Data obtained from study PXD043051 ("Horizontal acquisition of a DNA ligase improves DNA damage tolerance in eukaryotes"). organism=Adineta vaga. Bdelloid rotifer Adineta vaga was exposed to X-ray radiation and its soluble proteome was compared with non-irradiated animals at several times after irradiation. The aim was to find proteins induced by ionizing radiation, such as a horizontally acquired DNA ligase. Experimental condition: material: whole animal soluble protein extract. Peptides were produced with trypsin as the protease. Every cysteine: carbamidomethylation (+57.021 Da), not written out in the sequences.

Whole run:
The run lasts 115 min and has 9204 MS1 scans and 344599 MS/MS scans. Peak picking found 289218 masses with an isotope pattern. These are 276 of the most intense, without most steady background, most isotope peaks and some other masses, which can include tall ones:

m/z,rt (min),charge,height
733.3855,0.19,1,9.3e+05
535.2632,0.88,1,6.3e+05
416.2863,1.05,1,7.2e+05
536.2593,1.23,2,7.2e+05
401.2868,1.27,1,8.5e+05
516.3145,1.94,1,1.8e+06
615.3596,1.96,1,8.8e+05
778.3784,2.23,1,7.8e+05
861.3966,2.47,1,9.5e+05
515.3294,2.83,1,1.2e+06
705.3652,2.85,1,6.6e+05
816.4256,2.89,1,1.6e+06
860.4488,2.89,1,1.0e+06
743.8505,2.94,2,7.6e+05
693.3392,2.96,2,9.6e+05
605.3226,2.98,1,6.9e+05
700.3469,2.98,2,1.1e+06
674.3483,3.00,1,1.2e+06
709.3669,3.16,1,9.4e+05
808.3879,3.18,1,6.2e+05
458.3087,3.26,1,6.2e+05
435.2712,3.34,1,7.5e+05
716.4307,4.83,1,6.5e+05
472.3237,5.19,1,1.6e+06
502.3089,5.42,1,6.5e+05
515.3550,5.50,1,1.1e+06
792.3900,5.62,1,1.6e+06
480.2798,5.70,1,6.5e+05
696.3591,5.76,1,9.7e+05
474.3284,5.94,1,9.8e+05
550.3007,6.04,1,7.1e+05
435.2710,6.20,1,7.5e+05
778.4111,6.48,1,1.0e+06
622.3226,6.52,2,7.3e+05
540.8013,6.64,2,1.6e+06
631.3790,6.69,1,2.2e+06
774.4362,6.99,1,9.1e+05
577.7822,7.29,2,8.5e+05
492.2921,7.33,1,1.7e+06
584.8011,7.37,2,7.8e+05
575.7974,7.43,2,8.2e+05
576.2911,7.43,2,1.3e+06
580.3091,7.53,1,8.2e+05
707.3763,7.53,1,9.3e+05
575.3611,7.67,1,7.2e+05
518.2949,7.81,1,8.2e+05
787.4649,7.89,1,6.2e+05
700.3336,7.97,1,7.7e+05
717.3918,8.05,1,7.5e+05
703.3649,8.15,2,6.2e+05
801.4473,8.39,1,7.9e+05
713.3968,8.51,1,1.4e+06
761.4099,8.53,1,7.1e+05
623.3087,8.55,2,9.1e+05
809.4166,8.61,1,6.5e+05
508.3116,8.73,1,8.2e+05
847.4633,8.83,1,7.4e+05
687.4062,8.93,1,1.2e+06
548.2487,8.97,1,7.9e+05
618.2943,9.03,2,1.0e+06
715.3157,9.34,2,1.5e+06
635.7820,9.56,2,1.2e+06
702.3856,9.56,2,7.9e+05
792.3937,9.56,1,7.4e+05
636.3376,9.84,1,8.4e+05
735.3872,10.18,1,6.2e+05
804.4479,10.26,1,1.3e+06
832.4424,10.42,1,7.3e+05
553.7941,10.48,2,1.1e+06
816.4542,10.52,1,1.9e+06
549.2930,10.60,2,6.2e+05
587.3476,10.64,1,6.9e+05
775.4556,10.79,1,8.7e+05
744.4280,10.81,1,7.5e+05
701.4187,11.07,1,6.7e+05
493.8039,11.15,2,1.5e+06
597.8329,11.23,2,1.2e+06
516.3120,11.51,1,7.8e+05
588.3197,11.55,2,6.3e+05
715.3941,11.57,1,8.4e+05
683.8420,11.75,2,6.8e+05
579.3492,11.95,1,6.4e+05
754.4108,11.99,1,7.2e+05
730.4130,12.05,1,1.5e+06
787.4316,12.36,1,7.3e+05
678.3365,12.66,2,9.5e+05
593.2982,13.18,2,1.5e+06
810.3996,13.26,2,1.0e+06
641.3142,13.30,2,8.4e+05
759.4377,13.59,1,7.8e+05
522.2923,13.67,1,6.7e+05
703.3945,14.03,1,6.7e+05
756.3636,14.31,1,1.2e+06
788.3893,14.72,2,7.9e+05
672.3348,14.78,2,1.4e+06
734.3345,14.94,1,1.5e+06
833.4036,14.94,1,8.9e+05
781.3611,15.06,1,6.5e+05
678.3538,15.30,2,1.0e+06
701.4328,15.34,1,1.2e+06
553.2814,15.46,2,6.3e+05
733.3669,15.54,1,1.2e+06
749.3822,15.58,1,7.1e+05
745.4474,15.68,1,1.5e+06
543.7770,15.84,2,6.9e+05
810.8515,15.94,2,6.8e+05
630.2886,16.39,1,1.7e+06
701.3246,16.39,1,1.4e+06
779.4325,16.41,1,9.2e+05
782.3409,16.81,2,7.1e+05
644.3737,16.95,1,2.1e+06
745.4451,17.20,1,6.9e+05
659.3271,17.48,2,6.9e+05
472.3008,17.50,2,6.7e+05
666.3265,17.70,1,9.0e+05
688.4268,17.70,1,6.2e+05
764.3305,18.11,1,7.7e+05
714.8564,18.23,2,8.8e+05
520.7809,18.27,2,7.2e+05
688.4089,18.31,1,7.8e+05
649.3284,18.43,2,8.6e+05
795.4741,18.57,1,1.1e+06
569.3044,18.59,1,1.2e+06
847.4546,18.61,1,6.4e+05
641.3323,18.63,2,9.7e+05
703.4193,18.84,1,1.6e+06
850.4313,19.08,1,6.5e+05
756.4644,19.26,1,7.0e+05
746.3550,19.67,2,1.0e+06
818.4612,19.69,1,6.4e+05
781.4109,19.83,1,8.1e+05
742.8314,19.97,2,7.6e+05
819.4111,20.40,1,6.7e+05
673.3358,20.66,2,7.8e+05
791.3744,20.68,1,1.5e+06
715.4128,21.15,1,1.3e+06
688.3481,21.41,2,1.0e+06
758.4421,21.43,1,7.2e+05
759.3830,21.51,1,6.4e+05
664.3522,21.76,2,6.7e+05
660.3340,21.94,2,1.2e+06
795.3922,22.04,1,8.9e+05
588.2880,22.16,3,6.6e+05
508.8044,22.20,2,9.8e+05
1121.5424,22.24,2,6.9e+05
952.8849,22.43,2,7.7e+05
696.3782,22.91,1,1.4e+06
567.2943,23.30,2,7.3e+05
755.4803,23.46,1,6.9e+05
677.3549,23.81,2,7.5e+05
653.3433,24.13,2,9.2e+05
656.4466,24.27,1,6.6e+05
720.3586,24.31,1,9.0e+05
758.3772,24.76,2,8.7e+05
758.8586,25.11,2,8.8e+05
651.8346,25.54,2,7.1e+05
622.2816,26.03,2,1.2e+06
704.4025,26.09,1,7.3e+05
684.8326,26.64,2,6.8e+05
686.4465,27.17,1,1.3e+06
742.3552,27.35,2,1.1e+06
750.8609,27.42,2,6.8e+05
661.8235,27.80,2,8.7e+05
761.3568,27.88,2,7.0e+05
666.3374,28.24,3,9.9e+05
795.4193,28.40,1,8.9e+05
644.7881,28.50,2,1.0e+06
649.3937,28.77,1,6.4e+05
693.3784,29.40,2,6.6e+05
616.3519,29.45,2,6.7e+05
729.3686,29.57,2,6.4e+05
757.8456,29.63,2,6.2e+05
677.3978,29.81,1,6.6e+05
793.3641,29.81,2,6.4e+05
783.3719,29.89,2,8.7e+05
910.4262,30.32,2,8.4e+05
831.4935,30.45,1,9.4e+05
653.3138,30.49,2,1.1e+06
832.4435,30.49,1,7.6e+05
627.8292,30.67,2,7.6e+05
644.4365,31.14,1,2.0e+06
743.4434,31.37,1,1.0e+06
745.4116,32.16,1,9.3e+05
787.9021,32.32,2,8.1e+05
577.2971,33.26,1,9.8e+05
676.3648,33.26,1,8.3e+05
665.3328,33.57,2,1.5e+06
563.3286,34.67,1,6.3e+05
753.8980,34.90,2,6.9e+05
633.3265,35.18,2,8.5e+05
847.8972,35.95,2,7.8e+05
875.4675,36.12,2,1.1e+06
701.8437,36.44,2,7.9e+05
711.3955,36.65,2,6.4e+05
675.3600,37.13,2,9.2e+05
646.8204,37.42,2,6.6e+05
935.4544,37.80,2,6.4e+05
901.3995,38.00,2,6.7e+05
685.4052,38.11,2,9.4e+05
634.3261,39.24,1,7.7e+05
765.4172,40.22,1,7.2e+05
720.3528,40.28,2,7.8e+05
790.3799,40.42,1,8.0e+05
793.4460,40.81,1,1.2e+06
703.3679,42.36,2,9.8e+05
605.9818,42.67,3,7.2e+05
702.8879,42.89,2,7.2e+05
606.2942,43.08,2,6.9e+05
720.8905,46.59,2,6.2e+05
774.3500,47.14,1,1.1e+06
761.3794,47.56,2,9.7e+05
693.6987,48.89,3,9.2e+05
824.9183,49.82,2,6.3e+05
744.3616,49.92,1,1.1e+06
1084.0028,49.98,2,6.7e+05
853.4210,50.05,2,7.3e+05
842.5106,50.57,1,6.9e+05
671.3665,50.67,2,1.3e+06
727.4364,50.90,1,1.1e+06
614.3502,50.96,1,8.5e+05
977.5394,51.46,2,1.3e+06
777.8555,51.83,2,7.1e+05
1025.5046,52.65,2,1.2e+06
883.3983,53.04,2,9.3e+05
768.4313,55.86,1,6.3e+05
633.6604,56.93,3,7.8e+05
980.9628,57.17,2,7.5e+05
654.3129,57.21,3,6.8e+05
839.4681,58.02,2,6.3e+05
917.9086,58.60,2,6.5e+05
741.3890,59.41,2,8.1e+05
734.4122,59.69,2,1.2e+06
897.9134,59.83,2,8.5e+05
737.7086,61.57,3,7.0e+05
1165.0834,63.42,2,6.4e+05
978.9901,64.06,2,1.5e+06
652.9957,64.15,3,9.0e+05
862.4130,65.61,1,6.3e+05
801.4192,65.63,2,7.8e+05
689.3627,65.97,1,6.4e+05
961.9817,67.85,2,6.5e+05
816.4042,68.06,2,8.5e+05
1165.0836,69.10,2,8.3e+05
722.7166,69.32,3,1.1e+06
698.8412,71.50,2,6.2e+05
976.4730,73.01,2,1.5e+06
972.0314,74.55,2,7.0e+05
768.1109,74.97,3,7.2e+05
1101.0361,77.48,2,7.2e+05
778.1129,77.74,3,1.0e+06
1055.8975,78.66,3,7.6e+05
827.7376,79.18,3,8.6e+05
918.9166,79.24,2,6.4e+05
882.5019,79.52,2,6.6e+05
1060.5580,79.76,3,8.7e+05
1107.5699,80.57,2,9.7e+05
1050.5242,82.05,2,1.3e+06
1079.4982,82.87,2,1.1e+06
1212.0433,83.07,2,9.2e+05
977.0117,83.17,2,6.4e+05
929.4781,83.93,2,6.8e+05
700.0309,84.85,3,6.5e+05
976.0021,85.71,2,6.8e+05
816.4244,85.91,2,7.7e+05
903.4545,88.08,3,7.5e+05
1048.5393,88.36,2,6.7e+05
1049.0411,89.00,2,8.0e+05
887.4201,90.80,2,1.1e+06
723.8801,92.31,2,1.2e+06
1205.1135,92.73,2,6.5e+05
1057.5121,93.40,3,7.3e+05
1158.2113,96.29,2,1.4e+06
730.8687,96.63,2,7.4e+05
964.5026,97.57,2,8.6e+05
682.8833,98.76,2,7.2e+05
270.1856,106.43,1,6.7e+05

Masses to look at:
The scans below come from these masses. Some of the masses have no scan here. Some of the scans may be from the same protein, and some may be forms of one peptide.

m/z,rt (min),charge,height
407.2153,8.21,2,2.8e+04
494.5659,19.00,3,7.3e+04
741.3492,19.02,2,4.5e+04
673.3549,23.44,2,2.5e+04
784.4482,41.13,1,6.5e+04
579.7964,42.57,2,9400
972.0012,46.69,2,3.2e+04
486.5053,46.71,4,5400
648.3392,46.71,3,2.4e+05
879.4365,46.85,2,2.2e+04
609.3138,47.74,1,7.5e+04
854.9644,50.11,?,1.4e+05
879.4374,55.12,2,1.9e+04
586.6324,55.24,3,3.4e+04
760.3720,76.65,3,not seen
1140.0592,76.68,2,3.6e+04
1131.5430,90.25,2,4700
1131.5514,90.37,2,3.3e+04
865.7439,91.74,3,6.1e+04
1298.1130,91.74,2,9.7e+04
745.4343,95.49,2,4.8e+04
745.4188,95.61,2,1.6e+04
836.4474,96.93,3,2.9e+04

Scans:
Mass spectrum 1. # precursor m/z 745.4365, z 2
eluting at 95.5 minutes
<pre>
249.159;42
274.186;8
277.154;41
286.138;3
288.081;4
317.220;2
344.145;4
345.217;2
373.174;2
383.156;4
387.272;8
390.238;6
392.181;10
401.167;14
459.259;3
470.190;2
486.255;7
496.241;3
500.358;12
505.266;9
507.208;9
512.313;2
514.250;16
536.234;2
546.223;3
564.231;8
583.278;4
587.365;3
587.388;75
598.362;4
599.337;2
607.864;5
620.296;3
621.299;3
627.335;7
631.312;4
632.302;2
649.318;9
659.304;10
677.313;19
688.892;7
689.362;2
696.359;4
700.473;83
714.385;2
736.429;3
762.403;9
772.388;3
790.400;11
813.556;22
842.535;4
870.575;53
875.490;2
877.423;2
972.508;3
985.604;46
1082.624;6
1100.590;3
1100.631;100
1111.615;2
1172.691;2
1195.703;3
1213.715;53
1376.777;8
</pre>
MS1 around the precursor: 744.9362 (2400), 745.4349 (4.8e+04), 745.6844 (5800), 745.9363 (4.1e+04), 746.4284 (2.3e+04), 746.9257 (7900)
Interpretation: IYIDDGLIS(fo)LLVK
Posterior probability: 0.25
Close rivals: n/a
Source protein: Pyruvate kinase (EDS130_LOCUS14650, A0A815SXH2, Adineta ricciae), if the peptide is right
Peak annotations: a2 = 249.159; b2 = 277.154; internal-IDD = 344.145; b3 = 390.238; internal-IDDG = 401.167; b4 = 505.266; internal-YIDD = 507.208; y5 = 587.365; y11-H2O^2 = 598.362; b5 = 620.296; b6-H2O = 659.304; b6 = 677.313; y12^2 = 688.892; y6 = 700.473; precursor-H2O^2 = 736.429; b7-H2O = 772.388; b7 = 790.400; y7 = 813.556; y8 = 870.575; y9 = 985.604; y10-H2O = 1082.624; y10 = 1100.631; y11-H2O = 1195.703; y11 = 1213.715; y12 = 1376.777

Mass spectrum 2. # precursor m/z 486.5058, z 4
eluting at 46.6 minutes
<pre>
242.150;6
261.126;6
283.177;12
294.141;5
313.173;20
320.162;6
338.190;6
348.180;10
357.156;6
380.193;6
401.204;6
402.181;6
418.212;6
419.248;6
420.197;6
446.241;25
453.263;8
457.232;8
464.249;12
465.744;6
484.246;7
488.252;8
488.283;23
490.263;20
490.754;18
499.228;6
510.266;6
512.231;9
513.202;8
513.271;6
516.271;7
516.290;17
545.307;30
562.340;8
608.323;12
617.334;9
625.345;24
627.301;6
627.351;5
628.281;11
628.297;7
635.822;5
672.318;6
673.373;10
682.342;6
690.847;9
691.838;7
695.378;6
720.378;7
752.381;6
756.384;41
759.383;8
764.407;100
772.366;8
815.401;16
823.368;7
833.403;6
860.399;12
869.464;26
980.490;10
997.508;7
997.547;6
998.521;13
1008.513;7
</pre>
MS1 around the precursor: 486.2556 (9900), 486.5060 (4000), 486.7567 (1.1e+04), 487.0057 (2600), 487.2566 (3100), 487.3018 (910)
Interpretation: GKYPVQCIQLMHEIAR
Posterior probability: 0.99
Close rivals: n/a
Source protein: Pyruvate kinase (EDS130_LOCUS14650, A0A815SXH2, Adineta ricciae)
Peak annotations: internal-IQ = 242.150; internal-YP = 261.126; y5^2 = 313.173; internal-HEI = 380.193; internal-QCI = 402.181; b4 = 446.241; internal-YPVQ = 488.252; y4 = 488.283; y8-H2O^2 = 490.263; y8-NH3^2 = 490.754; b5 = 545.307; y5-NH3 = 608.323; y5 = 625.345; y10-NH3^2 = 627.301; y10^2 = 635.822; b6 = 673.373; y11-H2O^2 = 690.847; y6 = 756.384; b7-H2O = 815.401; b7 = 833.403; y7 = 869.464; y8-NH3 = 980.490; y8 = 997.508

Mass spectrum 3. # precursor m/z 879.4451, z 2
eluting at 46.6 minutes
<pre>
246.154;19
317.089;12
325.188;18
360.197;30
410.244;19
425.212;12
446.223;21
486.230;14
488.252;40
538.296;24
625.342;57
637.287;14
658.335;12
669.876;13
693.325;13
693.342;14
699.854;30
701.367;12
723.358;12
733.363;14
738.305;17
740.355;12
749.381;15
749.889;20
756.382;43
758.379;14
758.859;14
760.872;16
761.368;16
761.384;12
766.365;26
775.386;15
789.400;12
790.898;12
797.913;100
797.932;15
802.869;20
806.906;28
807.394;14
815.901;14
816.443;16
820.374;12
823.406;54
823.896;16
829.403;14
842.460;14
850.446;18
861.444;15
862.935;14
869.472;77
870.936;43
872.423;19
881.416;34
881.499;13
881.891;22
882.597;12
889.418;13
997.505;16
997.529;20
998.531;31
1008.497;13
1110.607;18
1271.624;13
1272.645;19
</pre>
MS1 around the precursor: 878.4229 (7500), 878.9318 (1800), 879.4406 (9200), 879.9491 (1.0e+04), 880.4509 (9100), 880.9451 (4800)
Relative to scan 2, this peptide measures about 185.12 Da lighter. Recurring here: that scan's y5, y6, y7 and y8. Moved by the same mass: that scan's b5 to 360.197 (b3 here), b6 to 488.252 (b4 here).
Interpretation: YPVQCIQLMHEIAR
Posterior probability: 0.99
Close rivals: n/a
Source protein: Pyruvate kinase (EDS130_LOCUS14650, A0A815SXH2, Adineta ricciae)
Peak annotations: y2 = 246.154; internal-PVQ = 325.188; b3 = 360.197; b4 = 488.252; y5 = 625.342; y11^2 = 699.854; y12^2 = 749.381; y12^2+i = 749.889; y6 = 756.382; b6 = 761.368; y13-NH3^2 = 789.400; y13^2 = 797.913; y7 = 869.472; precursor-NH3^2 = 870.936; b7 = 889.418; y8 = 997.529; y9 = 1110.607

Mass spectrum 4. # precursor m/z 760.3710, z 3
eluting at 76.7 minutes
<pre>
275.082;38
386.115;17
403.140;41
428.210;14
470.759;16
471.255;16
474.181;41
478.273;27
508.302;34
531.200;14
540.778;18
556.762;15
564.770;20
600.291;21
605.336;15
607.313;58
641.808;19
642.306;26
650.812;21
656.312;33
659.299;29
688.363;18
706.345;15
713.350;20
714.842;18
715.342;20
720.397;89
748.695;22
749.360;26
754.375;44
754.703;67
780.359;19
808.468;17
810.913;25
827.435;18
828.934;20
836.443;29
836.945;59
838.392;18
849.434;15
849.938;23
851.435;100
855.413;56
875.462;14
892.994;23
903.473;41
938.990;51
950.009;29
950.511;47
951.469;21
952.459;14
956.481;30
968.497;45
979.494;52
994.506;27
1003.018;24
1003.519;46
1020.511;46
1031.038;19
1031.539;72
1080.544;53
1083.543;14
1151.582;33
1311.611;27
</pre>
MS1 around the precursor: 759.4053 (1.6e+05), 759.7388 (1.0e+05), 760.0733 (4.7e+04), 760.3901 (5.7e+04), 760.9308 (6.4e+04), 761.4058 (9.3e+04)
Interpretation: CNQAGKPVICATQMLESMIK
Posterior probability: 0.99
Close rivals: n/a
Source protein: Pyruvate kinase (EDS130_LOCUS14650, A0A815SXH2, Adineta ricciae)
Peak annotations: b2 = 275.082; b3-NH3 = 386.115; b3 = 403.140; b8^2 = 428.210; b4 = 474.181; y4 = 478.273; b5 = 531.200; y9^2 = 540.778; b10^2 = 564.770; b11^2 = 600.291; y5 = 607.313; b12-H2O^2 = 641.808; b12-NH3^2 = 642.306; b12^2 = 650.812; y11^2 = 656.312; b6 = 659.299; b13^2 = 714.842; b13^2+i = 715.342; y6 = 720.397; precursor-H2O^3 = 754.375; precursor-NH3^3 = 754.703; b14^2 = 780.359; y14^2 = 810.913; b8-NH3 = 838.392; y7 = 851.435; b8 = 855.413; y16^2 = 903.473; y17^2 = 938.990; b9-NH3 = 951.469; b9 = 968.497; y8 = 979.494; y18-NH3^2 = 994.506; y18^2 = 1003.018; y18^2+i = 1003.519; y9 = 1080.544; y10 = 1151.582; y11 = 1311.611

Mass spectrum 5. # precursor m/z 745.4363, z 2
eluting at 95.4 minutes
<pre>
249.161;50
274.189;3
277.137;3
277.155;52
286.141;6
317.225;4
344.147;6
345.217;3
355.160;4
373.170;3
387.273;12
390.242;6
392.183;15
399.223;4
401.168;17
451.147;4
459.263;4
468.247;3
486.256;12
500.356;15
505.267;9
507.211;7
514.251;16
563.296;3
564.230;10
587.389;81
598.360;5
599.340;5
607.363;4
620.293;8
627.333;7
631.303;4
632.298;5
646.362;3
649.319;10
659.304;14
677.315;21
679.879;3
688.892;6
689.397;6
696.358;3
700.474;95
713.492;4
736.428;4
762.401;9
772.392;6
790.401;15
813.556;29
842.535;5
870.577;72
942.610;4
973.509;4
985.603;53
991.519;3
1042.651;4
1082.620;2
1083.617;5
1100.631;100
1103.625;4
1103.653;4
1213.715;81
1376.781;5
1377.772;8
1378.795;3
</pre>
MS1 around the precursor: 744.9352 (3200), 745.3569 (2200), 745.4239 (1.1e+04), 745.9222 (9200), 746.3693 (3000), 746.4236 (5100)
Interpretation: IYIDDGLIS(fo)LLVK
Posterior probability: 0.30
Close rivals: n/a
Source protein: Pyruvate kinase (EDS130_LOCUS14650, A0A815SXH2, Adineta ricciae), if the peptide is right
Peak annotations: a2 = 249.161; b2 = 277.155; internal-DGL = 286.141; internal-IDD = 344.147; b3 = 390.242; internal-YID = 392.183; internal-IDDG = 401.168; b4 = 505.267; internal-YIDD = 507.211; y5 = 587.389; y11-H2O^2 = 598.360; y11^2 = 607.363; b5 = 620.293; b6-H2O = 659.304; b6 = 677.315; y12-H2O^2 = 679.879; y12^2 = 688.892; y12^2+i = 689.397; y6 = 700.474; precursor-H2O^2 = 736.428; b7-H2O = 772.392; b7 = 790.401; y7 = 813.556; y8 = 870.577; y9 = 985.603; y10-H2O = 1082.620; y10-NH3 = 1083.617; y10 = 1100.631; y11 = 1213.715; y12 = 1376.781

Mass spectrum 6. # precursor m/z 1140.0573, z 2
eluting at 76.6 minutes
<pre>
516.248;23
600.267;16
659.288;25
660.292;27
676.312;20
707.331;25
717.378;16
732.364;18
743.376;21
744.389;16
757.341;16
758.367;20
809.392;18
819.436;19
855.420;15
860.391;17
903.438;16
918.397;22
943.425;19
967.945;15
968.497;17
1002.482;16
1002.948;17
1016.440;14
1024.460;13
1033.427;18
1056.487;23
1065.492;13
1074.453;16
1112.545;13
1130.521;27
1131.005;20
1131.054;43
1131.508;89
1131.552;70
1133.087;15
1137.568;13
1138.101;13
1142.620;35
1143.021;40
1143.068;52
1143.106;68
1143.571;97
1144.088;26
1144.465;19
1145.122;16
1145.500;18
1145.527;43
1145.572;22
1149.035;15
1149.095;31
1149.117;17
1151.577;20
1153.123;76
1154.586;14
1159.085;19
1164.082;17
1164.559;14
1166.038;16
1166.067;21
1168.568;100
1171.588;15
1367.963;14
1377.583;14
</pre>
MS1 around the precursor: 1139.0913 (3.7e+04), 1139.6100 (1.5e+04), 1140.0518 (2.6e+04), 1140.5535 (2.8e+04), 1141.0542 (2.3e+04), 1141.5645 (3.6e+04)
Same neutral mass as scan 4, in a different charge state and at about the same time. Recurring here: that scan's b6, b8, b9 and y10.
Interpretation: CNQAGKPVICATQMLESMIK
Posterior probability: 0.60
Close rivals: n/a
Source protein: Pyruvate kinase (EDS130_LOCUS14650, A0A815SXH2, Adineta ricciae), if the peptide is right
Peak annotations: b6 = 659.288; b8 = 855.420; b9 = 968.497; precursor-H2O^2 = 1131.054; precursor-NH3^2 = 1131.552; y10 = 1151.577

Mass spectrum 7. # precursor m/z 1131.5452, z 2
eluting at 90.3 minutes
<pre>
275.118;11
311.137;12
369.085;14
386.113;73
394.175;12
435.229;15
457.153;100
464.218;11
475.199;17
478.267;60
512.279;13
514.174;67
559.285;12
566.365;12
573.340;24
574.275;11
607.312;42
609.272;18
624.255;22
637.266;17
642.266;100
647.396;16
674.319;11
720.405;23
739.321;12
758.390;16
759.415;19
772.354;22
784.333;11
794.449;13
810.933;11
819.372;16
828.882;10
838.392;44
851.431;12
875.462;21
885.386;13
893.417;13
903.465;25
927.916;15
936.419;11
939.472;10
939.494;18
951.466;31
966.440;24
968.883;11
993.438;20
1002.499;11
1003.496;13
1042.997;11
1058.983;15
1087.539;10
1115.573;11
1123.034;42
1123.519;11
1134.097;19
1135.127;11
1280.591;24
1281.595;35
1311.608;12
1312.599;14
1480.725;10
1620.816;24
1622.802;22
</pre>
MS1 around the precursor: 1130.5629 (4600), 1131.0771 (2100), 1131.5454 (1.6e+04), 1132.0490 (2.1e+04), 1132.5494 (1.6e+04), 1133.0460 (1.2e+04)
Interpretation: CN(-nh3)QAGKPVICATQMLESMIK
Posterior probability: 0.45
Close rivals: CNQ(-nh3)AGKPVICATQMLESMIK, 0.30
Positional isomers that this scan does not fully resolve.
Source protein: Pyruvate kinase (EDS130_LOCUS14650, A0A815SXH2, Adineta ricciae), if the peptide is right
Peak annotations (top candidate): b3-NH3 = 369.085; b3 = 386.113; b4 = 457.153; y4 = 478.267; b5 = 514.174; y5 = 607.312; b6-H2O = 624.255; b6 = 642.266; y6 = 720.405; b7 = 739.321; b15-H2O^2 = 819.372; b8 = 838.392; y7 = 851.431; y16^2 = 903.465; b17-NH3^2 = 927.916; b17^2 = 936.419; b9 = 951.466; b18-NH3^2 = 993.438; y19-NH3^2 = 1042.997; precursor-NH3^2 = 1123.034; y11 = 1311.608; y14 = 1620.816

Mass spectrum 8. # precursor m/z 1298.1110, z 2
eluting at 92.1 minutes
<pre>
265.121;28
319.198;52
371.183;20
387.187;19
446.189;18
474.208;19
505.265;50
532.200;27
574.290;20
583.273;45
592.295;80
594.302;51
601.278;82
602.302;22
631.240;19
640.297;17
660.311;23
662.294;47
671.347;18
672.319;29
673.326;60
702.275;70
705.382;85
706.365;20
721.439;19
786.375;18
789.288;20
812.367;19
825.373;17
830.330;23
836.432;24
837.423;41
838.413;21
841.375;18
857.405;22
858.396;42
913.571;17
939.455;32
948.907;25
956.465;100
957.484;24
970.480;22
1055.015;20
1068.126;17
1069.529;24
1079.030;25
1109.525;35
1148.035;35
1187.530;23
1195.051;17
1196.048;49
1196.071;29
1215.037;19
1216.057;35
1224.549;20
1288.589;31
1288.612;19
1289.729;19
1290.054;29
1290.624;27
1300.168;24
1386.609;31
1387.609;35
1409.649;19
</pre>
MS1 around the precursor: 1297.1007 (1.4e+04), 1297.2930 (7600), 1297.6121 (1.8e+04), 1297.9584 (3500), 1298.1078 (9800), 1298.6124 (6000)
Interpretation: AEVSDVANAVLDNADCIM(ox)LSGESAK
Posterior probability: 0.90
Close rivals: n/a
Source protein: Pyruvate kinase (EDS130_LOCUS14650, A0A815SXH2, Adineta ricciae)
Peak annotations: b4 = 387.187; b6-H2O = 583.273; b6 = 601.278; y12-H2O^2 = 640.297; b7 = 672.319; b8 = 786.375; y8 = 838.413; b9 = 857.405; b10-NH3 = 939.455; b10 = 956.465

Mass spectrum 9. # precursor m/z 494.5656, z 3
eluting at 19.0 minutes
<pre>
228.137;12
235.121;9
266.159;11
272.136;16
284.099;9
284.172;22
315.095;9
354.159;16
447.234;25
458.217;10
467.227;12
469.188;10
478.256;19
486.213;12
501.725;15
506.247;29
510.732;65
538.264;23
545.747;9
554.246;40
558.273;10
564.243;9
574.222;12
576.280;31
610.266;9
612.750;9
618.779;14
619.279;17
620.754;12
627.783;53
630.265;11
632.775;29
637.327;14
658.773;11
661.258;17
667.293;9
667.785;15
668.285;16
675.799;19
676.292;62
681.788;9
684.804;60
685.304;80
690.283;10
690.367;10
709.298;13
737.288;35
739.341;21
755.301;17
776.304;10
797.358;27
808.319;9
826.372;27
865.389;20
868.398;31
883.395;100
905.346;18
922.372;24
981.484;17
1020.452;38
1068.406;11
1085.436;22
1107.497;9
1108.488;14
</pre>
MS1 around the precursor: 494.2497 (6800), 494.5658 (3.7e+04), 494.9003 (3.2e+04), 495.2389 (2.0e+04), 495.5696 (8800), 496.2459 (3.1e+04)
Interpretation: LNFSHGSYEYHK
Posterior probability: 0.99
Close rivals: n/a
Source protein: Pyruvate kinase (EDS130_LOCUS14650, A0A815SXH2, Adineta ricciae)
Peak annotations: b2 = 228.137; y2-H2O = 266.159; y2 = 284.172; y3 = 447.234; internal-NFSH = 486.213; y8-H2O^2 = 501.725; y8^2 = 510.732; y9^2 = 554.246; y4-H2O = 558.273; y4 = 576.280; y10-H2O^2 = 618.779; y10-H2O^2+i = 619.279; y10^2 = 627.783; b11^2 = 668.285; y11-H2O^2 = 675.799; y11-NH3^2 = 676.292; y11^2 = 684.804; y11^2+i = 685.304; y5 = 739.341; y6 = 826.372; y7-H2O = 865.389; y7 = 883.395; y8 = 1020.452; y9 = 1107.497

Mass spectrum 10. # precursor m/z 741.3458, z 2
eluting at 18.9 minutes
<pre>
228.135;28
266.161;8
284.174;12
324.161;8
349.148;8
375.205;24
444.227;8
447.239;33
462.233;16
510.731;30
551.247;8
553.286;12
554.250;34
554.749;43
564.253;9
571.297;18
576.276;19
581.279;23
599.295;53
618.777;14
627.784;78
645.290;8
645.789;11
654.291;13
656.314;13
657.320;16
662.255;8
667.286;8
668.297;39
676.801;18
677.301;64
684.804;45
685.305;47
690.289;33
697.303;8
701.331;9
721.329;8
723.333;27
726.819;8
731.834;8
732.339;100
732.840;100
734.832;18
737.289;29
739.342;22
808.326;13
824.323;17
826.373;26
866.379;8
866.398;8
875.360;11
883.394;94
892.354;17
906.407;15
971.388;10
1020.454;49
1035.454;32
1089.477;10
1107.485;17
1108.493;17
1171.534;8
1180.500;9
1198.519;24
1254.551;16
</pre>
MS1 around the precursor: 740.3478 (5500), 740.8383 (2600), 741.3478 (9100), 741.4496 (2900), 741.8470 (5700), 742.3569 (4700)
The same neutral mass as scan 9, at another charge and at about the same time. Recurring here: that scan's y6, y7, y8, y8^2, y9, y9^2, y10^2 and y11^2.
Interpretation: LNFSHGSYEYHK
Posterior probability: 0.99
Close rivals: n/a
Source protein: Pyruvate kinase (EDS130_LOCUS14650, A0A815SXH2, Adineta ricciae)
Peak annotations: b2 = 228.135; y2-H2O = 266.161; y2 = 284.174; internal-NFS = 349.148; b3 = 375.205; b4-H2O = 444.227; y3 = 447.239; b4 = 462.233; y8^2 = 510.731; y9^2 = 554.250; y9^2+i = 554.749; a5 = 571.297; y4 = 576.276; b5-H2O = 581.279; b5 = 599.295; y10-H2O^2 = 618.777; y10^2 = 627.784; b6 = 656.314; b11^2 = 668.297; y11^2 = 684.804; y11^2+i = 685.305; y5-H2O = 721.329; precursor-H2O^2 = 732.339; precursor-NH3^2 = 732.840; y5 = 739.342; y6 = 826.373; y7-NH3 = 866.379; y7 = 883.394; b8 = 906.407; y8 = 1020.454; b9 = 1035.454; y9-H2O = 1089.477; y9 = 1107.485; y9+i = 1108.493; b10-H2O = 1180.500; b10 = 1198.519; y10 = 1254.551

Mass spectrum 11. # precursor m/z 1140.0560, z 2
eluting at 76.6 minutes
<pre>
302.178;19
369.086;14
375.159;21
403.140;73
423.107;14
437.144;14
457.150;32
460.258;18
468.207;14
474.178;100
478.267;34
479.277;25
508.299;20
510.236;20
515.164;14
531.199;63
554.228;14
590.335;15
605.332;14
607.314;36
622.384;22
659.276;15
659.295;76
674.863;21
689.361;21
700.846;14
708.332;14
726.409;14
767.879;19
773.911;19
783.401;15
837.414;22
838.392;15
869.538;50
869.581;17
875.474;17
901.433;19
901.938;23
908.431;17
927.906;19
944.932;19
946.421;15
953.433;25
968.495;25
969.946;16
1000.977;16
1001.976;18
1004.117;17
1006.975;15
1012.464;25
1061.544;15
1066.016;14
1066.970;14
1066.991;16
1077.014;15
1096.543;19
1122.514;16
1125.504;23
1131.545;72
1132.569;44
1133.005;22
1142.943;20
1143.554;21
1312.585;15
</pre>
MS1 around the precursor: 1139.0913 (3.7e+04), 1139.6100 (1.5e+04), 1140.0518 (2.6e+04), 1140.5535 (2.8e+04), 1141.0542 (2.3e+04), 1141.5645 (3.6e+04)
The same neutral mass as scan 4, in a different charge state and at about the same time. Shared peaks include that scan's b3, b4, b5, b6, b9, y4 and y5.
Interpretation: CNQAGKPVICATQMLESMIK
Posterior probability: 0.90
Close rivals: n/a
Source protein: Pyruvate kinase (EDS130_LOCUS14650, A0A815SXH2, Adineta ricciae)
Peak annotations: b3 = 403.140; b4-NH3 = 457.150; y4-H2O = 460.258; b4 = 474.178; y4 = 478.267; b5 = 531.199; y5 = 607.314; b6 = 659.295; b8-H2O = 837.414; b8-NH3 = 838.392; b16^2 = 901.433; b16^2+i = 901.938; b17^2 = 944.932; b9 = 968.495; b19^2 = 1066.991; precursor-NH3^2 = 1131.545

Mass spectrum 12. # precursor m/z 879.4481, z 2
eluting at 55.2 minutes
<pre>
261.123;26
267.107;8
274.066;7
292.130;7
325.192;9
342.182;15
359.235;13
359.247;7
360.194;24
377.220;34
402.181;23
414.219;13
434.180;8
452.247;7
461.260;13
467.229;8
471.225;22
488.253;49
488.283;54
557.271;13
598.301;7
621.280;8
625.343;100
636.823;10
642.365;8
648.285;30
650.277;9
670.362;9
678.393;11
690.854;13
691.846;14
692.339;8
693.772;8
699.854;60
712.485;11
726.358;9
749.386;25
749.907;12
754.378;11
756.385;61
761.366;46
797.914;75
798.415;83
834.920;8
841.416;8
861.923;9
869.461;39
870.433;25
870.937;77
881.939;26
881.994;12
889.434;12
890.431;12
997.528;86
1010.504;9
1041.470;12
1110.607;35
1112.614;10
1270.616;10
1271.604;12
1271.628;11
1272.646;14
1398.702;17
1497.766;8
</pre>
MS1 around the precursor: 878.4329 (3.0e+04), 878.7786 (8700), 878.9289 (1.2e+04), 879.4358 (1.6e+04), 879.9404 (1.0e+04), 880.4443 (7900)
The same precursor as scan 3, but 9 min later. The peaks in common include that scan's y5, y6, y7, y8, y9, y11^2, y12^2 and y13^2.
Interpretation: YPVQCIQLMHEIAR
Posterior probability: 0.99
Close rivals: n/a
Source protein: Pyruvate kinase (EDS130_LOCUS14650, A0A815SXH2, Adineta ricciae)
Peak annotations: b2 = 261.123; b3-H2O = 342.182; y3 = 359.235; b3 = 360.194; internal-QCI = 402.181; b4-NH3 = 471.225; b4 = 488.253; y4 = 488.283; internal-PVQCI = 598.301; y5 = 625.343; b5 = 648.285; y11-H2O^2 = 690.854; y11^2 = 699.854; internal-PVQCIQ = 726.358; y12^2 = 749.386; y6 = 756.385; b6 = 761.366; y13^2 = 797.914; y13^2+i = 798.415; y7 = 869.461; precursor-H2O^2 = 870.433; precursor-NH3^2 = 870.937; b7 = 889.434; b7+i = 890.431; y8 = 997.528; y9 = 1110.607; b10 = 1270.616; b10+i = 1271.628; y11 = 1398.702; y12 = 1497.766

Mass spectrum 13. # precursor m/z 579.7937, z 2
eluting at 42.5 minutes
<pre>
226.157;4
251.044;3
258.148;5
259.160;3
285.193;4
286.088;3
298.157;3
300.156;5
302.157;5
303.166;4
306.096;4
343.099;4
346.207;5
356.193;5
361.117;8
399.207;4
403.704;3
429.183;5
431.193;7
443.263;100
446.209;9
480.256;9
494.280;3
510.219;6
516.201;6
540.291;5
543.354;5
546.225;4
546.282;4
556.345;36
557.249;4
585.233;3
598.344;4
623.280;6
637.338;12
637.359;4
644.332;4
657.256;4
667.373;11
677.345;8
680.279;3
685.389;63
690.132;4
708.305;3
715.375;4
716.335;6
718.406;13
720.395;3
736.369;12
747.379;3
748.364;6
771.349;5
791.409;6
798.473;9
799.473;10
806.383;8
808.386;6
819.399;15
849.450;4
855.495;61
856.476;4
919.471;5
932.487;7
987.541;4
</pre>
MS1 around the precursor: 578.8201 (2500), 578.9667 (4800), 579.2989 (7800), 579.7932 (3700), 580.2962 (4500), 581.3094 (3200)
Interpretation: GDMGIEIPAQK
Posterior probability: 0.99
Close rivals: n/a
Source protein: Pyruvate kinase (EDS130_LOCUS14650, A0A815SXH2, Adineta ricciae)
Peak annotations: y2-NH3 = 258.148; b3-H2O = 286.088; internal-GIE = 300.156; y3 = 346.207; b4 = 361.117; y4 = 443.263; y5 = 556.345; b6-H2O = 585.233; y6-H2O = 667.373; y6 = 685.389; b7 = 716.335; y7 = 798.473; y8 = 855.495

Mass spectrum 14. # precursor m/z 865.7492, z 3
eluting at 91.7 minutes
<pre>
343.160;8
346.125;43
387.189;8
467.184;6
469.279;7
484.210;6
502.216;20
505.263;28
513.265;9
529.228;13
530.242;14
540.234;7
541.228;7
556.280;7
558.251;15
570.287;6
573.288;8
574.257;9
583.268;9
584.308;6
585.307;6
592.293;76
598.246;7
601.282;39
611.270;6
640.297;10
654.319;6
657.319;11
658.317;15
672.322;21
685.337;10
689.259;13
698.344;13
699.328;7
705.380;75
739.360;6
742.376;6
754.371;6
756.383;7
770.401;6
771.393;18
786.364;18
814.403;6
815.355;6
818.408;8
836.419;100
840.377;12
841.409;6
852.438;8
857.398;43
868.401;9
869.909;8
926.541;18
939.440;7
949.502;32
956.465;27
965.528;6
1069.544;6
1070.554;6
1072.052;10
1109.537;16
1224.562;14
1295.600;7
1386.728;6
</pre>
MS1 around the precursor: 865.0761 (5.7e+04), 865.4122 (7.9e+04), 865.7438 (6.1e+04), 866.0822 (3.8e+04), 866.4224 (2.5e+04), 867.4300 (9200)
Same neutral mass as scan 8, at another charge and at about the same time. Shared peaks include scan 8's b4, b6, b7, b8, b9 and b10.
Interpretation: AEVSDVANAVLDNADCIM(ox)LSGESAK
Posterior probability: 0.90
Close rivals: n/a
Source protein: Pyruvate kinase (EDS130_LOCUS14650, A0A815SXH2, Adineta ricciae)
Peak annotations: internal-LDN = 343.160; b4 = 387.189; b5-H2O = 484.210; b5 = 502.216; a6 = 573.288; b6-H2O = 583.268; b6 = 601.282; y12-H2O^2 = 640.297; b7-H2O = 654.319; b7 = 672.322; b8 = 786.364; b9-NH3 = 840.377; b9 = 857.398; y16^2 = 869.909; b10-NH3 = 939.440; b10 = 956.465; b11 = 1069.544; b11+i = 1070.554

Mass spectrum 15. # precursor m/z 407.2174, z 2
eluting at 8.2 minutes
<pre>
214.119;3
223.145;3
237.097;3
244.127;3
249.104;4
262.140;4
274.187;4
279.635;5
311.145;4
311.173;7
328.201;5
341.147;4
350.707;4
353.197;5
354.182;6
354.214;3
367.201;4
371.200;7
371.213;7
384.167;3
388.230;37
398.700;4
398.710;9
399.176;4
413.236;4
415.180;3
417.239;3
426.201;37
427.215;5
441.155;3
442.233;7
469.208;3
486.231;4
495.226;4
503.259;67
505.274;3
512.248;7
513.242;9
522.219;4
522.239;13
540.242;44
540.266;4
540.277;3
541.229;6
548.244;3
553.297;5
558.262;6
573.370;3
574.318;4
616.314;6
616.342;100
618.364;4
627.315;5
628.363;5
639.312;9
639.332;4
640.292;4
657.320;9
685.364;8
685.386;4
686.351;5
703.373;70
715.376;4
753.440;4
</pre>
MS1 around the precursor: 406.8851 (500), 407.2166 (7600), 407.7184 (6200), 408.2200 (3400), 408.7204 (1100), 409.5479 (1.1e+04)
Interpretation: QS(-h2o)IDNVR
Posterior probability: 0.25
Close rivals: n/a
Source protein: Pyruvate kinase (EDS130_LOCUS14650, A0A815SXH2, Adineta ricciae), if the peptide is right
Peak annotations: internal-NV = 214.119; y2 = 274.187; b3 = 311.173; y3-NH3 = 371.200; y3 = 388.230; precursor-NH3^2 = 398.700; b4 = 426.201; internal-IDNV = 442.233; y4-NH3 = 486.231; y4 = 503.259; a5 = 512.248; b5-H2O = 522.239; b5 = 540.242; y5 = 616.342; b6 = 639.312; y6 = 685.364

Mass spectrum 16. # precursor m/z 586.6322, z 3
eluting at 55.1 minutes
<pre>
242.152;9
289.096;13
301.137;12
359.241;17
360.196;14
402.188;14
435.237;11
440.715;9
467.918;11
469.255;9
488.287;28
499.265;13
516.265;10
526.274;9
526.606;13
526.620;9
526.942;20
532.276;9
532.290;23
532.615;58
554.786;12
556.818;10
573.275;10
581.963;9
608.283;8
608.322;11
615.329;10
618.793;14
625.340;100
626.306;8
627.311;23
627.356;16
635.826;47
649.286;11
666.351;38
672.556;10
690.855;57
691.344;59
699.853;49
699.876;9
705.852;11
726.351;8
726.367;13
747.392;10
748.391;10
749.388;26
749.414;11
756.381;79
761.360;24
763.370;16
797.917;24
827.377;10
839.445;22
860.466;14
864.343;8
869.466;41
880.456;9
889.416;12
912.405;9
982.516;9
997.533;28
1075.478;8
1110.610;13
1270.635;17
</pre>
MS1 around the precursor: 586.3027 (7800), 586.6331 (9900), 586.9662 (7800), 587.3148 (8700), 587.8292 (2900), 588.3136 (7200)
The same neutral mass as scan 3, at another charge, but 8 min later. Shared peaks include that scan's y5, y6, y7, y8, y9, y11^2, y12^2 and y13^2.
Interpretation: YPVQCIQLMHEIAR
Posterior probability: 0.99
Close rivals: n/a
Source protein: Pyruvate kinase (EDS130_LOCUS14650, A0A815SXH2, Adineta ricciae)
Peak annotations: internal-IQ = 242.152; internal-QC = 289.096; y3 = 359.241; b3 = 360.196; y7^2 = 435.237; y4 = 488.287; y8^2 = 499.265; y13^3 = 532.276; y5-NH3 = 608.322; y5 = 625.340; y10-NH3^2 = 627.311; y10^2 = 635.826; y11-H2O^2 = 690.855; y11-NH3^2 = 691.344; y11^2 = 699.853; y12^2 = 749.388; y6 = 756.381; b6 = 761.360; y13^2 = 797.917; y7 = 869.466; b7 = 889.416; y8 = 997.533; y9 = 1110.610; y10 = 1270.635

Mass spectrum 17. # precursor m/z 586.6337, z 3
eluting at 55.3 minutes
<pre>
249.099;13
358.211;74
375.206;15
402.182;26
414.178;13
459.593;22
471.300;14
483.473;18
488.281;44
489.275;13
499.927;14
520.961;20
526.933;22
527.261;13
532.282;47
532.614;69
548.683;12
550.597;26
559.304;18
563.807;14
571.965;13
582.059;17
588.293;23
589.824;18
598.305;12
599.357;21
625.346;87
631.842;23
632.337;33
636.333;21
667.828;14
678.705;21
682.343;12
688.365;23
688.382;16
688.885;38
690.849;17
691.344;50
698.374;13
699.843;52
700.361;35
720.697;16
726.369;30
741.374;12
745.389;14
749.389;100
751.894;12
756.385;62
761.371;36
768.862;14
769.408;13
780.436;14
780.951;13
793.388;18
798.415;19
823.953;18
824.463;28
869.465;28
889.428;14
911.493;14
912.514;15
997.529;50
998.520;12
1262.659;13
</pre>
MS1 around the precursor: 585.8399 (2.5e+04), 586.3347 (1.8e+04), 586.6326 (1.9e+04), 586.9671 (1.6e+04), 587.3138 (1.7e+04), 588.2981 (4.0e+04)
Same neutral mass as scan 12, at another charge and at about the same time. The peaks in common include that scan's b6, b7, y4, y5, y6, y7, y8 and y12^2.
Interpretation: YPVQCIQLMHEIAR
Posterior probability: 0.99
Close rivals: n/a
Source protein: Pyruvate kinase (EDS130_LOCUS14650, A0A815SXH2, Adineta ricciae)
Peak annotations: internal-QCI = 402.182; y4 = 488.281; y12^3 = 499.927; y13^3 = 532.282; y13^3+i = 532.614; internal-PVQCI = 598.305; y5 = 625.346; y11-H2O^2 = 690.849; y11-NH3^2 = 691.344; internal-PVQCIQ = 726.369; y12^2 = 749.389; y6 = 756.385; b6 = 761.371; y7 = 869.465; b7 = 889.428; y8 = 997.529

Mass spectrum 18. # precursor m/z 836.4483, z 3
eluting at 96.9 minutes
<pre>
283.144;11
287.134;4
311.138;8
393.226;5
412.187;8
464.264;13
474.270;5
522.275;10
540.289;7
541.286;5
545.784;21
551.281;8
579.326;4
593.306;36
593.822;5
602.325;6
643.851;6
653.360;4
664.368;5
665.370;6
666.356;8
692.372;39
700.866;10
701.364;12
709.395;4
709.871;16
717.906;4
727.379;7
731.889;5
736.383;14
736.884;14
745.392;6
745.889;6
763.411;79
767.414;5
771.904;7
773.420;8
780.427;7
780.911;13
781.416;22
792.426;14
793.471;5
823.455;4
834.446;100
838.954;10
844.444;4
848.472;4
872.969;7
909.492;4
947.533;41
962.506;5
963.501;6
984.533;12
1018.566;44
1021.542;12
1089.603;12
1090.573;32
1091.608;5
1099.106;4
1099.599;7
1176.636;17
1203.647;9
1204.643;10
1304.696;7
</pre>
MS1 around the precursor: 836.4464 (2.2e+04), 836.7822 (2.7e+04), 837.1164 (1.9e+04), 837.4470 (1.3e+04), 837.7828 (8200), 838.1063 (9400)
Interpretation: YFTKPPLDQIQSAAIAAVEAAFR
Posterior probability: 0.99
Close rivals: n/a
Source protein: Pyruvate kinase (EDS130_LOCUS14650, A0A815SXH2, Adineta ricciae)
Peak annotations: a2 = 283.144; internal-QSA = 287.134; b2 = 311.138; y3 = 393.226; b3 = 412.187; y4 = 464.264; y9^2 = 474.270; b4-H2O = 522.275; b4 = 540.289; b9^2 = 545.784; internal-PPLDQ = 551.281; y5 = 593.306; b10^2 = 602.325; y13-H2O^2 = 643.851; internal-PPLDQI = 664.368; b11^2 = 666.356; y6 = 692.372; b12-H2O^2 = 700.866; b12-NH3^2 = 701.364; y14^2 = 709.395; b12^2 = 709.871; b13-H2O^2 = 736.383; b13-NH3^2 = 736.884; b13^2 = 745.392; b13^2+i = 745.889; y7 = 763.411; b14-H2O^2 = 771.904; y15^2 = 773.420; b14^2 = 780.911; b14^2+i = 781.416; y8 = 834.446; b16^2 = 872.969; y9 = 947.533; b8 = 962.506; b8+i = 963.501; y19^2 = 984.533; y10 = 1018.566; y11 = 1089.603; b9 = 1090.573; y21^2 = 1099.106; y21^2+i = 1099.599; y12 = 1176.636; b10 = 1203.647; b10+i = 1204.643; y13 = 1304.696

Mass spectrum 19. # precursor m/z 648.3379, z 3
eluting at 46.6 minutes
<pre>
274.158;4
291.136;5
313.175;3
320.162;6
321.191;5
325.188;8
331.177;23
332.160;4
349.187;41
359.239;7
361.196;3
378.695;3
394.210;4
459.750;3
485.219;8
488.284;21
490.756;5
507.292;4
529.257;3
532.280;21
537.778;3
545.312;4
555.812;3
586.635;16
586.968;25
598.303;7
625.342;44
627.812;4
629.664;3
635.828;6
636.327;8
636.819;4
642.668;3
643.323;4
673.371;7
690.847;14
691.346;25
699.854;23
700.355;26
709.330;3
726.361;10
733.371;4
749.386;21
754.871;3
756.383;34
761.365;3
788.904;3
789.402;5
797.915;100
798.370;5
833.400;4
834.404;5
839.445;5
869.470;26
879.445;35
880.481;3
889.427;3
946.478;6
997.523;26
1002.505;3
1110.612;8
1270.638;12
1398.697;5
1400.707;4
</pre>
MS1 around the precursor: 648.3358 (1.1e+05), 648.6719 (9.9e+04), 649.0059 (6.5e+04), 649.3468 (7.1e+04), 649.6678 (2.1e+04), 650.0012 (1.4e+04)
Same neutral mass as scan 2, at another charge and at about the same time. The peaks in common include scan 2's b7, y4, y5, y5^2, y6, y7, y8 and y10^2.
Interpretation: GKYPVQCIQLMHEIAR
Posterior probability: 0.99
Close rivals: n/a
Source protein: Pyruvate kinase (EDS130_LOCUS14650, A0A815SXH2, Adineta ricciae)
Peak annotations: y5^2 = 313.175; a3 = 321.191; internal-PVQ = 325.188; b3-H2O = 331.177; b3-NH3 = 332.160; b3 = 349.187; y3 = 359.239; y6^2 = 378.695; internal-PVQC = 485.219; y4 = 488.284; y8-NH3^2 = 490.756; b9-NH3^2 = 529.257; y13^3 = 532.280; b9^2 = 537.778; b5 = 545.312; y9^2 = 555.812; y14^3 = 586.635; y14^3+i = 586.968; internal-PVQCI = 598.303; y5 = 625.342; y10^2 = 635.828; y10^2+i = 636.327; precursor-NH3^3 = 642.668; b6 = 673.371; y11-H2O^2 = 690.847; y11-NH3^2 = 691.346; y11^2 = 699.854; y11^2+i = 700.355; internal-PVQCIQ = 726.361; y12^2 = 749.386; y6 = 756.383; y13-H2O^2 = 788.904; y13-NH3^2 = 789.402; y13^2 = 797.915; b7 = 833.400; y7 = 869.470; y14^2 = 879.445; b8 = 946.478; y8 = 997.523; y9 = 1110.612; y10 = 1270.638; y11 = 1398.697

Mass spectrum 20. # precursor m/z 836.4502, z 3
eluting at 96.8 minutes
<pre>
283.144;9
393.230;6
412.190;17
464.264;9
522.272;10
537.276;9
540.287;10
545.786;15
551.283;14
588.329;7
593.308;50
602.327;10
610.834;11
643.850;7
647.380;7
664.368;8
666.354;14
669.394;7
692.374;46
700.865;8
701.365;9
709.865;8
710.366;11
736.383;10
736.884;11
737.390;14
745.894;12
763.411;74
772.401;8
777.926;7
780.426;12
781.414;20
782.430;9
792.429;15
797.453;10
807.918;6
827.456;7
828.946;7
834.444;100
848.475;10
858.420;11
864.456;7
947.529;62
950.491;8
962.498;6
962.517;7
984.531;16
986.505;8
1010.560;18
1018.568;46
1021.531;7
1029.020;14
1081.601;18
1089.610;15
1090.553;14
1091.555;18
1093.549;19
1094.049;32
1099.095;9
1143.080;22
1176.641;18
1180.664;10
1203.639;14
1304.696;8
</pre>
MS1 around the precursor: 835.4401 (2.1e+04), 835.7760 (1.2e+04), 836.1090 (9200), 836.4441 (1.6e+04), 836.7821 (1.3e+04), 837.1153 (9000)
The same precursor as scan 18 and at about the same time. The peaks in common include that scan's y8, y9, y10, y11, y12, y13, y19^2 and y21^2.
Interpretation: YFTKPPLDQIQSAAIAAVEAAFR
Posterior probability: 0.99
Close rivals: n/a
Source protein: Pyruvate kinase (EDS130_LOCUS14650, A0A815SXH2, Adineta ricciae)
Peak annotations: a2 = 283.144; y3 = 393.230; b3 = 412.190; y4 = 464.264; b4-H2O = 522.272; b9-NH3^2 = 537.276; b4 = 540.287; b9^2 = 545.786; internal-PPLDQ = 551.283; y5 = 593.308; b10^2 = 602.327; y13-H2O^2 = 643.850; internal-PPLDQI = 664.368; b11^2 = 666.354; y6 = 692.374; b12-H2O^2 = 700.865; b12-NH3^2 = 701.365; b12^2 = 709.865; b12^2+i = 710.366; b13-H2O^2 = 736.383; b13-NH3^2 = 736.884; b13-NH3^2+i = 737.390; y7 = 763.411; b14-NH3^2 = 772.401; b15-NH3^2 = 828.946; y8 = 834.444; b16-NH3^2 = 864.456; y9 = 947.529; b8 = 962.498; y19^2 = 984.531; y10 = 1018.568; y11 = 1089.610; b9 = 1090.553; b9+i = 1091.555; y21^2 = 1099.095; y12 = 1176.641; b10 = 1203.639; y13 = 1304.696

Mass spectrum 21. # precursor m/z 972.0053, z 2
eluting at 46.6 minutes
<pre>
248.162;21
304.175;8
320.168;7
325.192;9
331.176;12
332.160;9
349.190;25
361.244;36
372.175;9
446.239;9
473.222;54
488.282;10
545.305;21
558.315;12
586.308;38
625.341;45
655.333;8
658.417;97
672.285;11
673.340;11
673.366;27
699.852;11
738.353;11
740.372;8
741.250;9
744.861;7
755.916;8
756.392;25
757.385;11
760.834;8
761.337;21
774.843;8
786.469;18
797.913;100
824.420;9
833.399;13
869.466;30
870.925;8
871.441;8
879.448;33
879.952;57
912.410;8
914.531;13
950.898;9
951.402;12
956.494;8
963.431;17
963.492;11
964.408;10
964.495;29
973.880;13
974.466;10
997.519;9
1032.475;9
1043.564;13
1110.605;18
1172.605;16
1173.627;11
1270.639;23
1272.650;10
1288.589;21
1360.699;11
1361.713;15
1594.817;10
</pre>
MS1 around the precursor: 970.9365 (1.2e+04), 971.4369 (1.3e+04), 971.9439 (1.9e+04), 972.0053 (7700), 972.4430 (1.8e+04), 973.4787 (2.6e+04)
The same neutral mass as scan 2, in a different charge state and at about the same time. The peaks in common include that scan's b4, b5, b6, b7, y4, y5, y7 and y8.
Interpretation: GKYPVQCIQLMHEIAR
Posterior probability: 0.99
Close rivals: n/a
Source protein: Pyruvate kinase (EDS130_LOCUS14650, A0A815SXH2, Adineta ricciae)
Peak annotations: b3-H2O = 331.176; b3-NH3 = 332.160; b3 = 349.190; b4 = 446.239; y4 = 488.282; b5 = 545.305; y5 = 625.341; b6 = 673.366; y11^2 = 699.852; y13^2 = 797.913; b7 = 833.399; y7 = 869.466; y14-NH3^2 = 870.925; y14^2 = 879.448; y14^2+i = 879.952; precursor-NH3^2 = 963.492; y8 = 997.519; y9 = 1110.605; y10 = 1270.639; y13 = 1594.817

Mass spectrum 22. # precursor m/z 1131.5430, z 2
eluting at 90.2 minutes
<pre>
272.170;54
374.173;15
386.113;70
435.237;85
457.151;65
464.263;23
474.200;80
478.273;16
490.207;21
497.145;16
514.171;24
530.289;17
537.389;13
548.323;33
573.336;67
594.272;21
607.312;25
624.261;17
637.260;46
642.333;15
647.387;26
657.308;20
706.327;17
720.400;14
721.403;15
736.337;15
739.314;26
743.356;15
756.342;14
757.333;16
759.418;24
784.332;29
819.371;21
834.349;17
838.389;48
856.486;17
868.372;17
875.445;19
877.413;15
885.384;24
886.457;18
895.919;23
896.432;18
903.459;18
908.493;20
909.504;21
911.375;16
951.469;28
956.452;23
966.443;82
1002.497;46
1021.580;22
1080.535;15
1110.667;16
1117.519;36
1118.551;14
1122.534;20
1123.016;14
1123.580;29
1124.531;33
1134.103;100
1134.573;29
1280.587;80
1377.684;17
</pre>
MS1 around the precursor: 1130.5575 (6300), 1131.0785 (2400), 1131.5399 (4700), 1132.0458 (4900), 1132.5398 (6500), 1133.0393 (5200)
Interpretation: CN(-nh3)QAGKPVICATQMLESMIK
Posterior probability: 0.45
Close rivals: CNQ(-nh3)AGKPVICATQMLESMIK, 0.30
Positional isomers that this scan does not fully resolve.
Source protein: Pyruvate kinase (EDS130_LOCUS14650, A0A815SXH2, Adineta ricciae), if the peptide is right
Peak annotations (top candidate): internal-MLE = 374.173; b3 = 386.113; b4 = 457.151; y4 = 478.273; b5-NH3 = 497.145; b5 = 514.171; y5 = 607.312; b6-H2O = 624.261; b13^2 = 706.327; y6 = 720.400; b7 = 739.314; b15-H2O^2 = 819.371; b8 = 838.389; y16^2 = 903.459; b9 = 951.469; y9 = 1080.535; precursor-H2O^2 = 1122.534; precursor-NH3^2 = 1123.016

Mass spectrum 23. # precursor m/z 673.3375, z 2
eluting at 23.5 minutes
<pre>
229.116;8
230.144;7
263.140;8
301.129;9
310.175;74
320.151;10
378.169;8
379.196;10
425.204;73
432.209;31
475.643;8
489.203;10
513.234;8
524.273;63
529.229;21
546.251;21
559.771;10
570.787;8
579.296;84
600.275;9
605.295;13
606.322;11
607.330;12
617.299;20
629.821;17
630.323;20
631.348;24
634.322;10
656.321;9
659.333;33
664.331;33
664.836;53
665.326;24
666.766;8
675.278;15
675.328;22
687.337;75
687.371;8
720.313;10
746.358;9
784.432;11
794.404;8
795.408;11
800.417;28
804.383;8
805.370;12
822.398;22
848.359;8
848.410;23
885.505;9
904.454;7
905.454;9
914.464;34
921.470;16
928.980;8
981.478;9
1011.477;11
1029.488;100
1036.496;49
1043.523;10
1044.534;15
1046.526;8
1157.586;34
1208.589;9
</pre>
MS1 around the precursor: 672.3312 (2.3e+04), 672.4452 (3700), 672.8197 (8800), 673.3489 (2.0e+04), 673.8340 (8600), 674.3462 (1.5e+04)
Interpretation: STKDNLYVDYK
Posterior probability: 0.99
Close rivals: n/a
Source protein: Pyruvate kinase (EDS130_LOCUS14650, A0A815SXH2, Adineta ricciae)
Peak annotations: internal-YV = 263.140; y2 = 310.175; internal-YVD = 378.169; y3 = 425.204; b4 = 432.209; y4 = 524.273; b5-NH3 = 529.229; b5 = 546.251; y9-NH3^2 = 570.787; y9^2 = 579.296; b10^2 = 600.275; y10^2 = 629.821; y10^2+i = 630.323; b6 = 659.333; precursor-H2O^2 = 664.331; y5 = 687.337; a7 = 794.404; y6 = 800.417; b7-H2O = 804.383; b7-NH3 = 805.370; b7 = 822.398; b8-NH3 = 904.454; y7 = 914.464; b8 = 921.470; y8-H2O = 1011.477; y8 = 1029.488; b9 = 1036.496; y9 = 1157.586

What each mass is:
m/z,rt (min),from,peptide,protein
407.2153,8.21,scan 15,QS(-h2o)IDNVR (only a guess),"Pyruvate kinase (A0A815SXH2), if the peptide is right"
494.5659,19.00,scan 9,LNFSHGSYEYHK,Pyruvate kinase (A0A815SXH2)
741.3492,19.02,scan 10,LNFSHGSYEYHK,Pyruvate kinase (A0A815SXH2)
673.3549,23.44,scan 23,STKDNLYVDYK,Pyruvate kinase (A0A815SXH2)
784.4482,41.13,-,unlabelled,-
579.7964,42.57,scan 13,GDMGIEIPAQK,Pyruvate kinase (A0A815SXH2)
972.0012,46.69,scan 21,GKYPVQCIQLMHEIAR,Pyruvate kinase (A0A815SXH2)
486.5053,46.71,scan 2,GKYPVQCIQLMHEIAR,Pyruvate kinase (A0A815SXH2)
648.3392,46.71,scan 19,GKYPVQCIQLMHEIAR,Pyruvate kinase (A0A815SXH2)
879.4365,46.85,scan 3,YPVQCIQLMHEIAR,Pyruvate kinase (A0A815SXH2)
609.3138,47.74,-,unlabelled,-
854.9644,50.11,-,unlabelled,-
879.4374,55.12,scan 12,YPVQCIQLMHEIAR,Pyruvate kinase (A0A815SXH2)
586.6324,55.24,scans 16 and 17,YPVQCIQLMHEIAR,Pyruvate kinase (A0A815SXH2)
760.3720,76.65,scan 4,CNQAGKPVICATQMLESMIK,Pyruvate kinase (A0A815SXH2)
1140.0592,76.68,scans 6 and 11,CNQAGKPVICATQMLESMIK,Pyruvate kinase (A0A815SXH2)
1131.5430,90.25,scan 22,CN(-nh3)QAGKPVICATQMLESMIK (only a guess),"Pyruvate kinase (A0A815SXH2), if the peptide is right"
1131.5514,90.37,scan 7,CN(-nh3)QAGKPVICATQMLESMIK (only a guess),"Pyruvate kinase (A0A815SXH2), if the peptide is right"
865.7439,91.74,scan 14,AEVSDVANAVLDNADCIM(ox)LSGESAK,Pyruvate kinase (A0A815SXH2)
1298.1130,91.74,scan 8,AEVSDVANAVLDNADCIM(ox)LSGESAK,Pyruvate kinase (A0A815SXH2)
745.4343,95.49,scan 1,IYIDDGLIS(fo)LLVK (only a guess),"Pyruvate kinase (A0A815SXH2), if the peptide is right"
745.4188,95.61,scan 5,IYIDDGLIS(fo)LLVK (only a guess),"Pyruvate kinase (A0A815SXH2), if the peptide is right"
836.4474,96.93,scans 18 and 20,YFTKPPLDQIQSAAIAAVEAAFR,Pyruvate kinase (A0A815SXH2)

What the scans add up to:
- Scans 2, 3, 4, 8, 9, 10, 11, 12, 13, 14, 16, 17, 18, 19, 20, 21 and 23: 8 peptides of Pyruvate kinase (EDS130_LOCUS14650, A0A815SXH2, Adineta ricciae). These scans cover residues 124-135, 201-211, 344-354, 366-385, 392-432 and 449-471 of its 618 residues. Scans 1, 5, 6, 7, 15 and 22 may belong here too.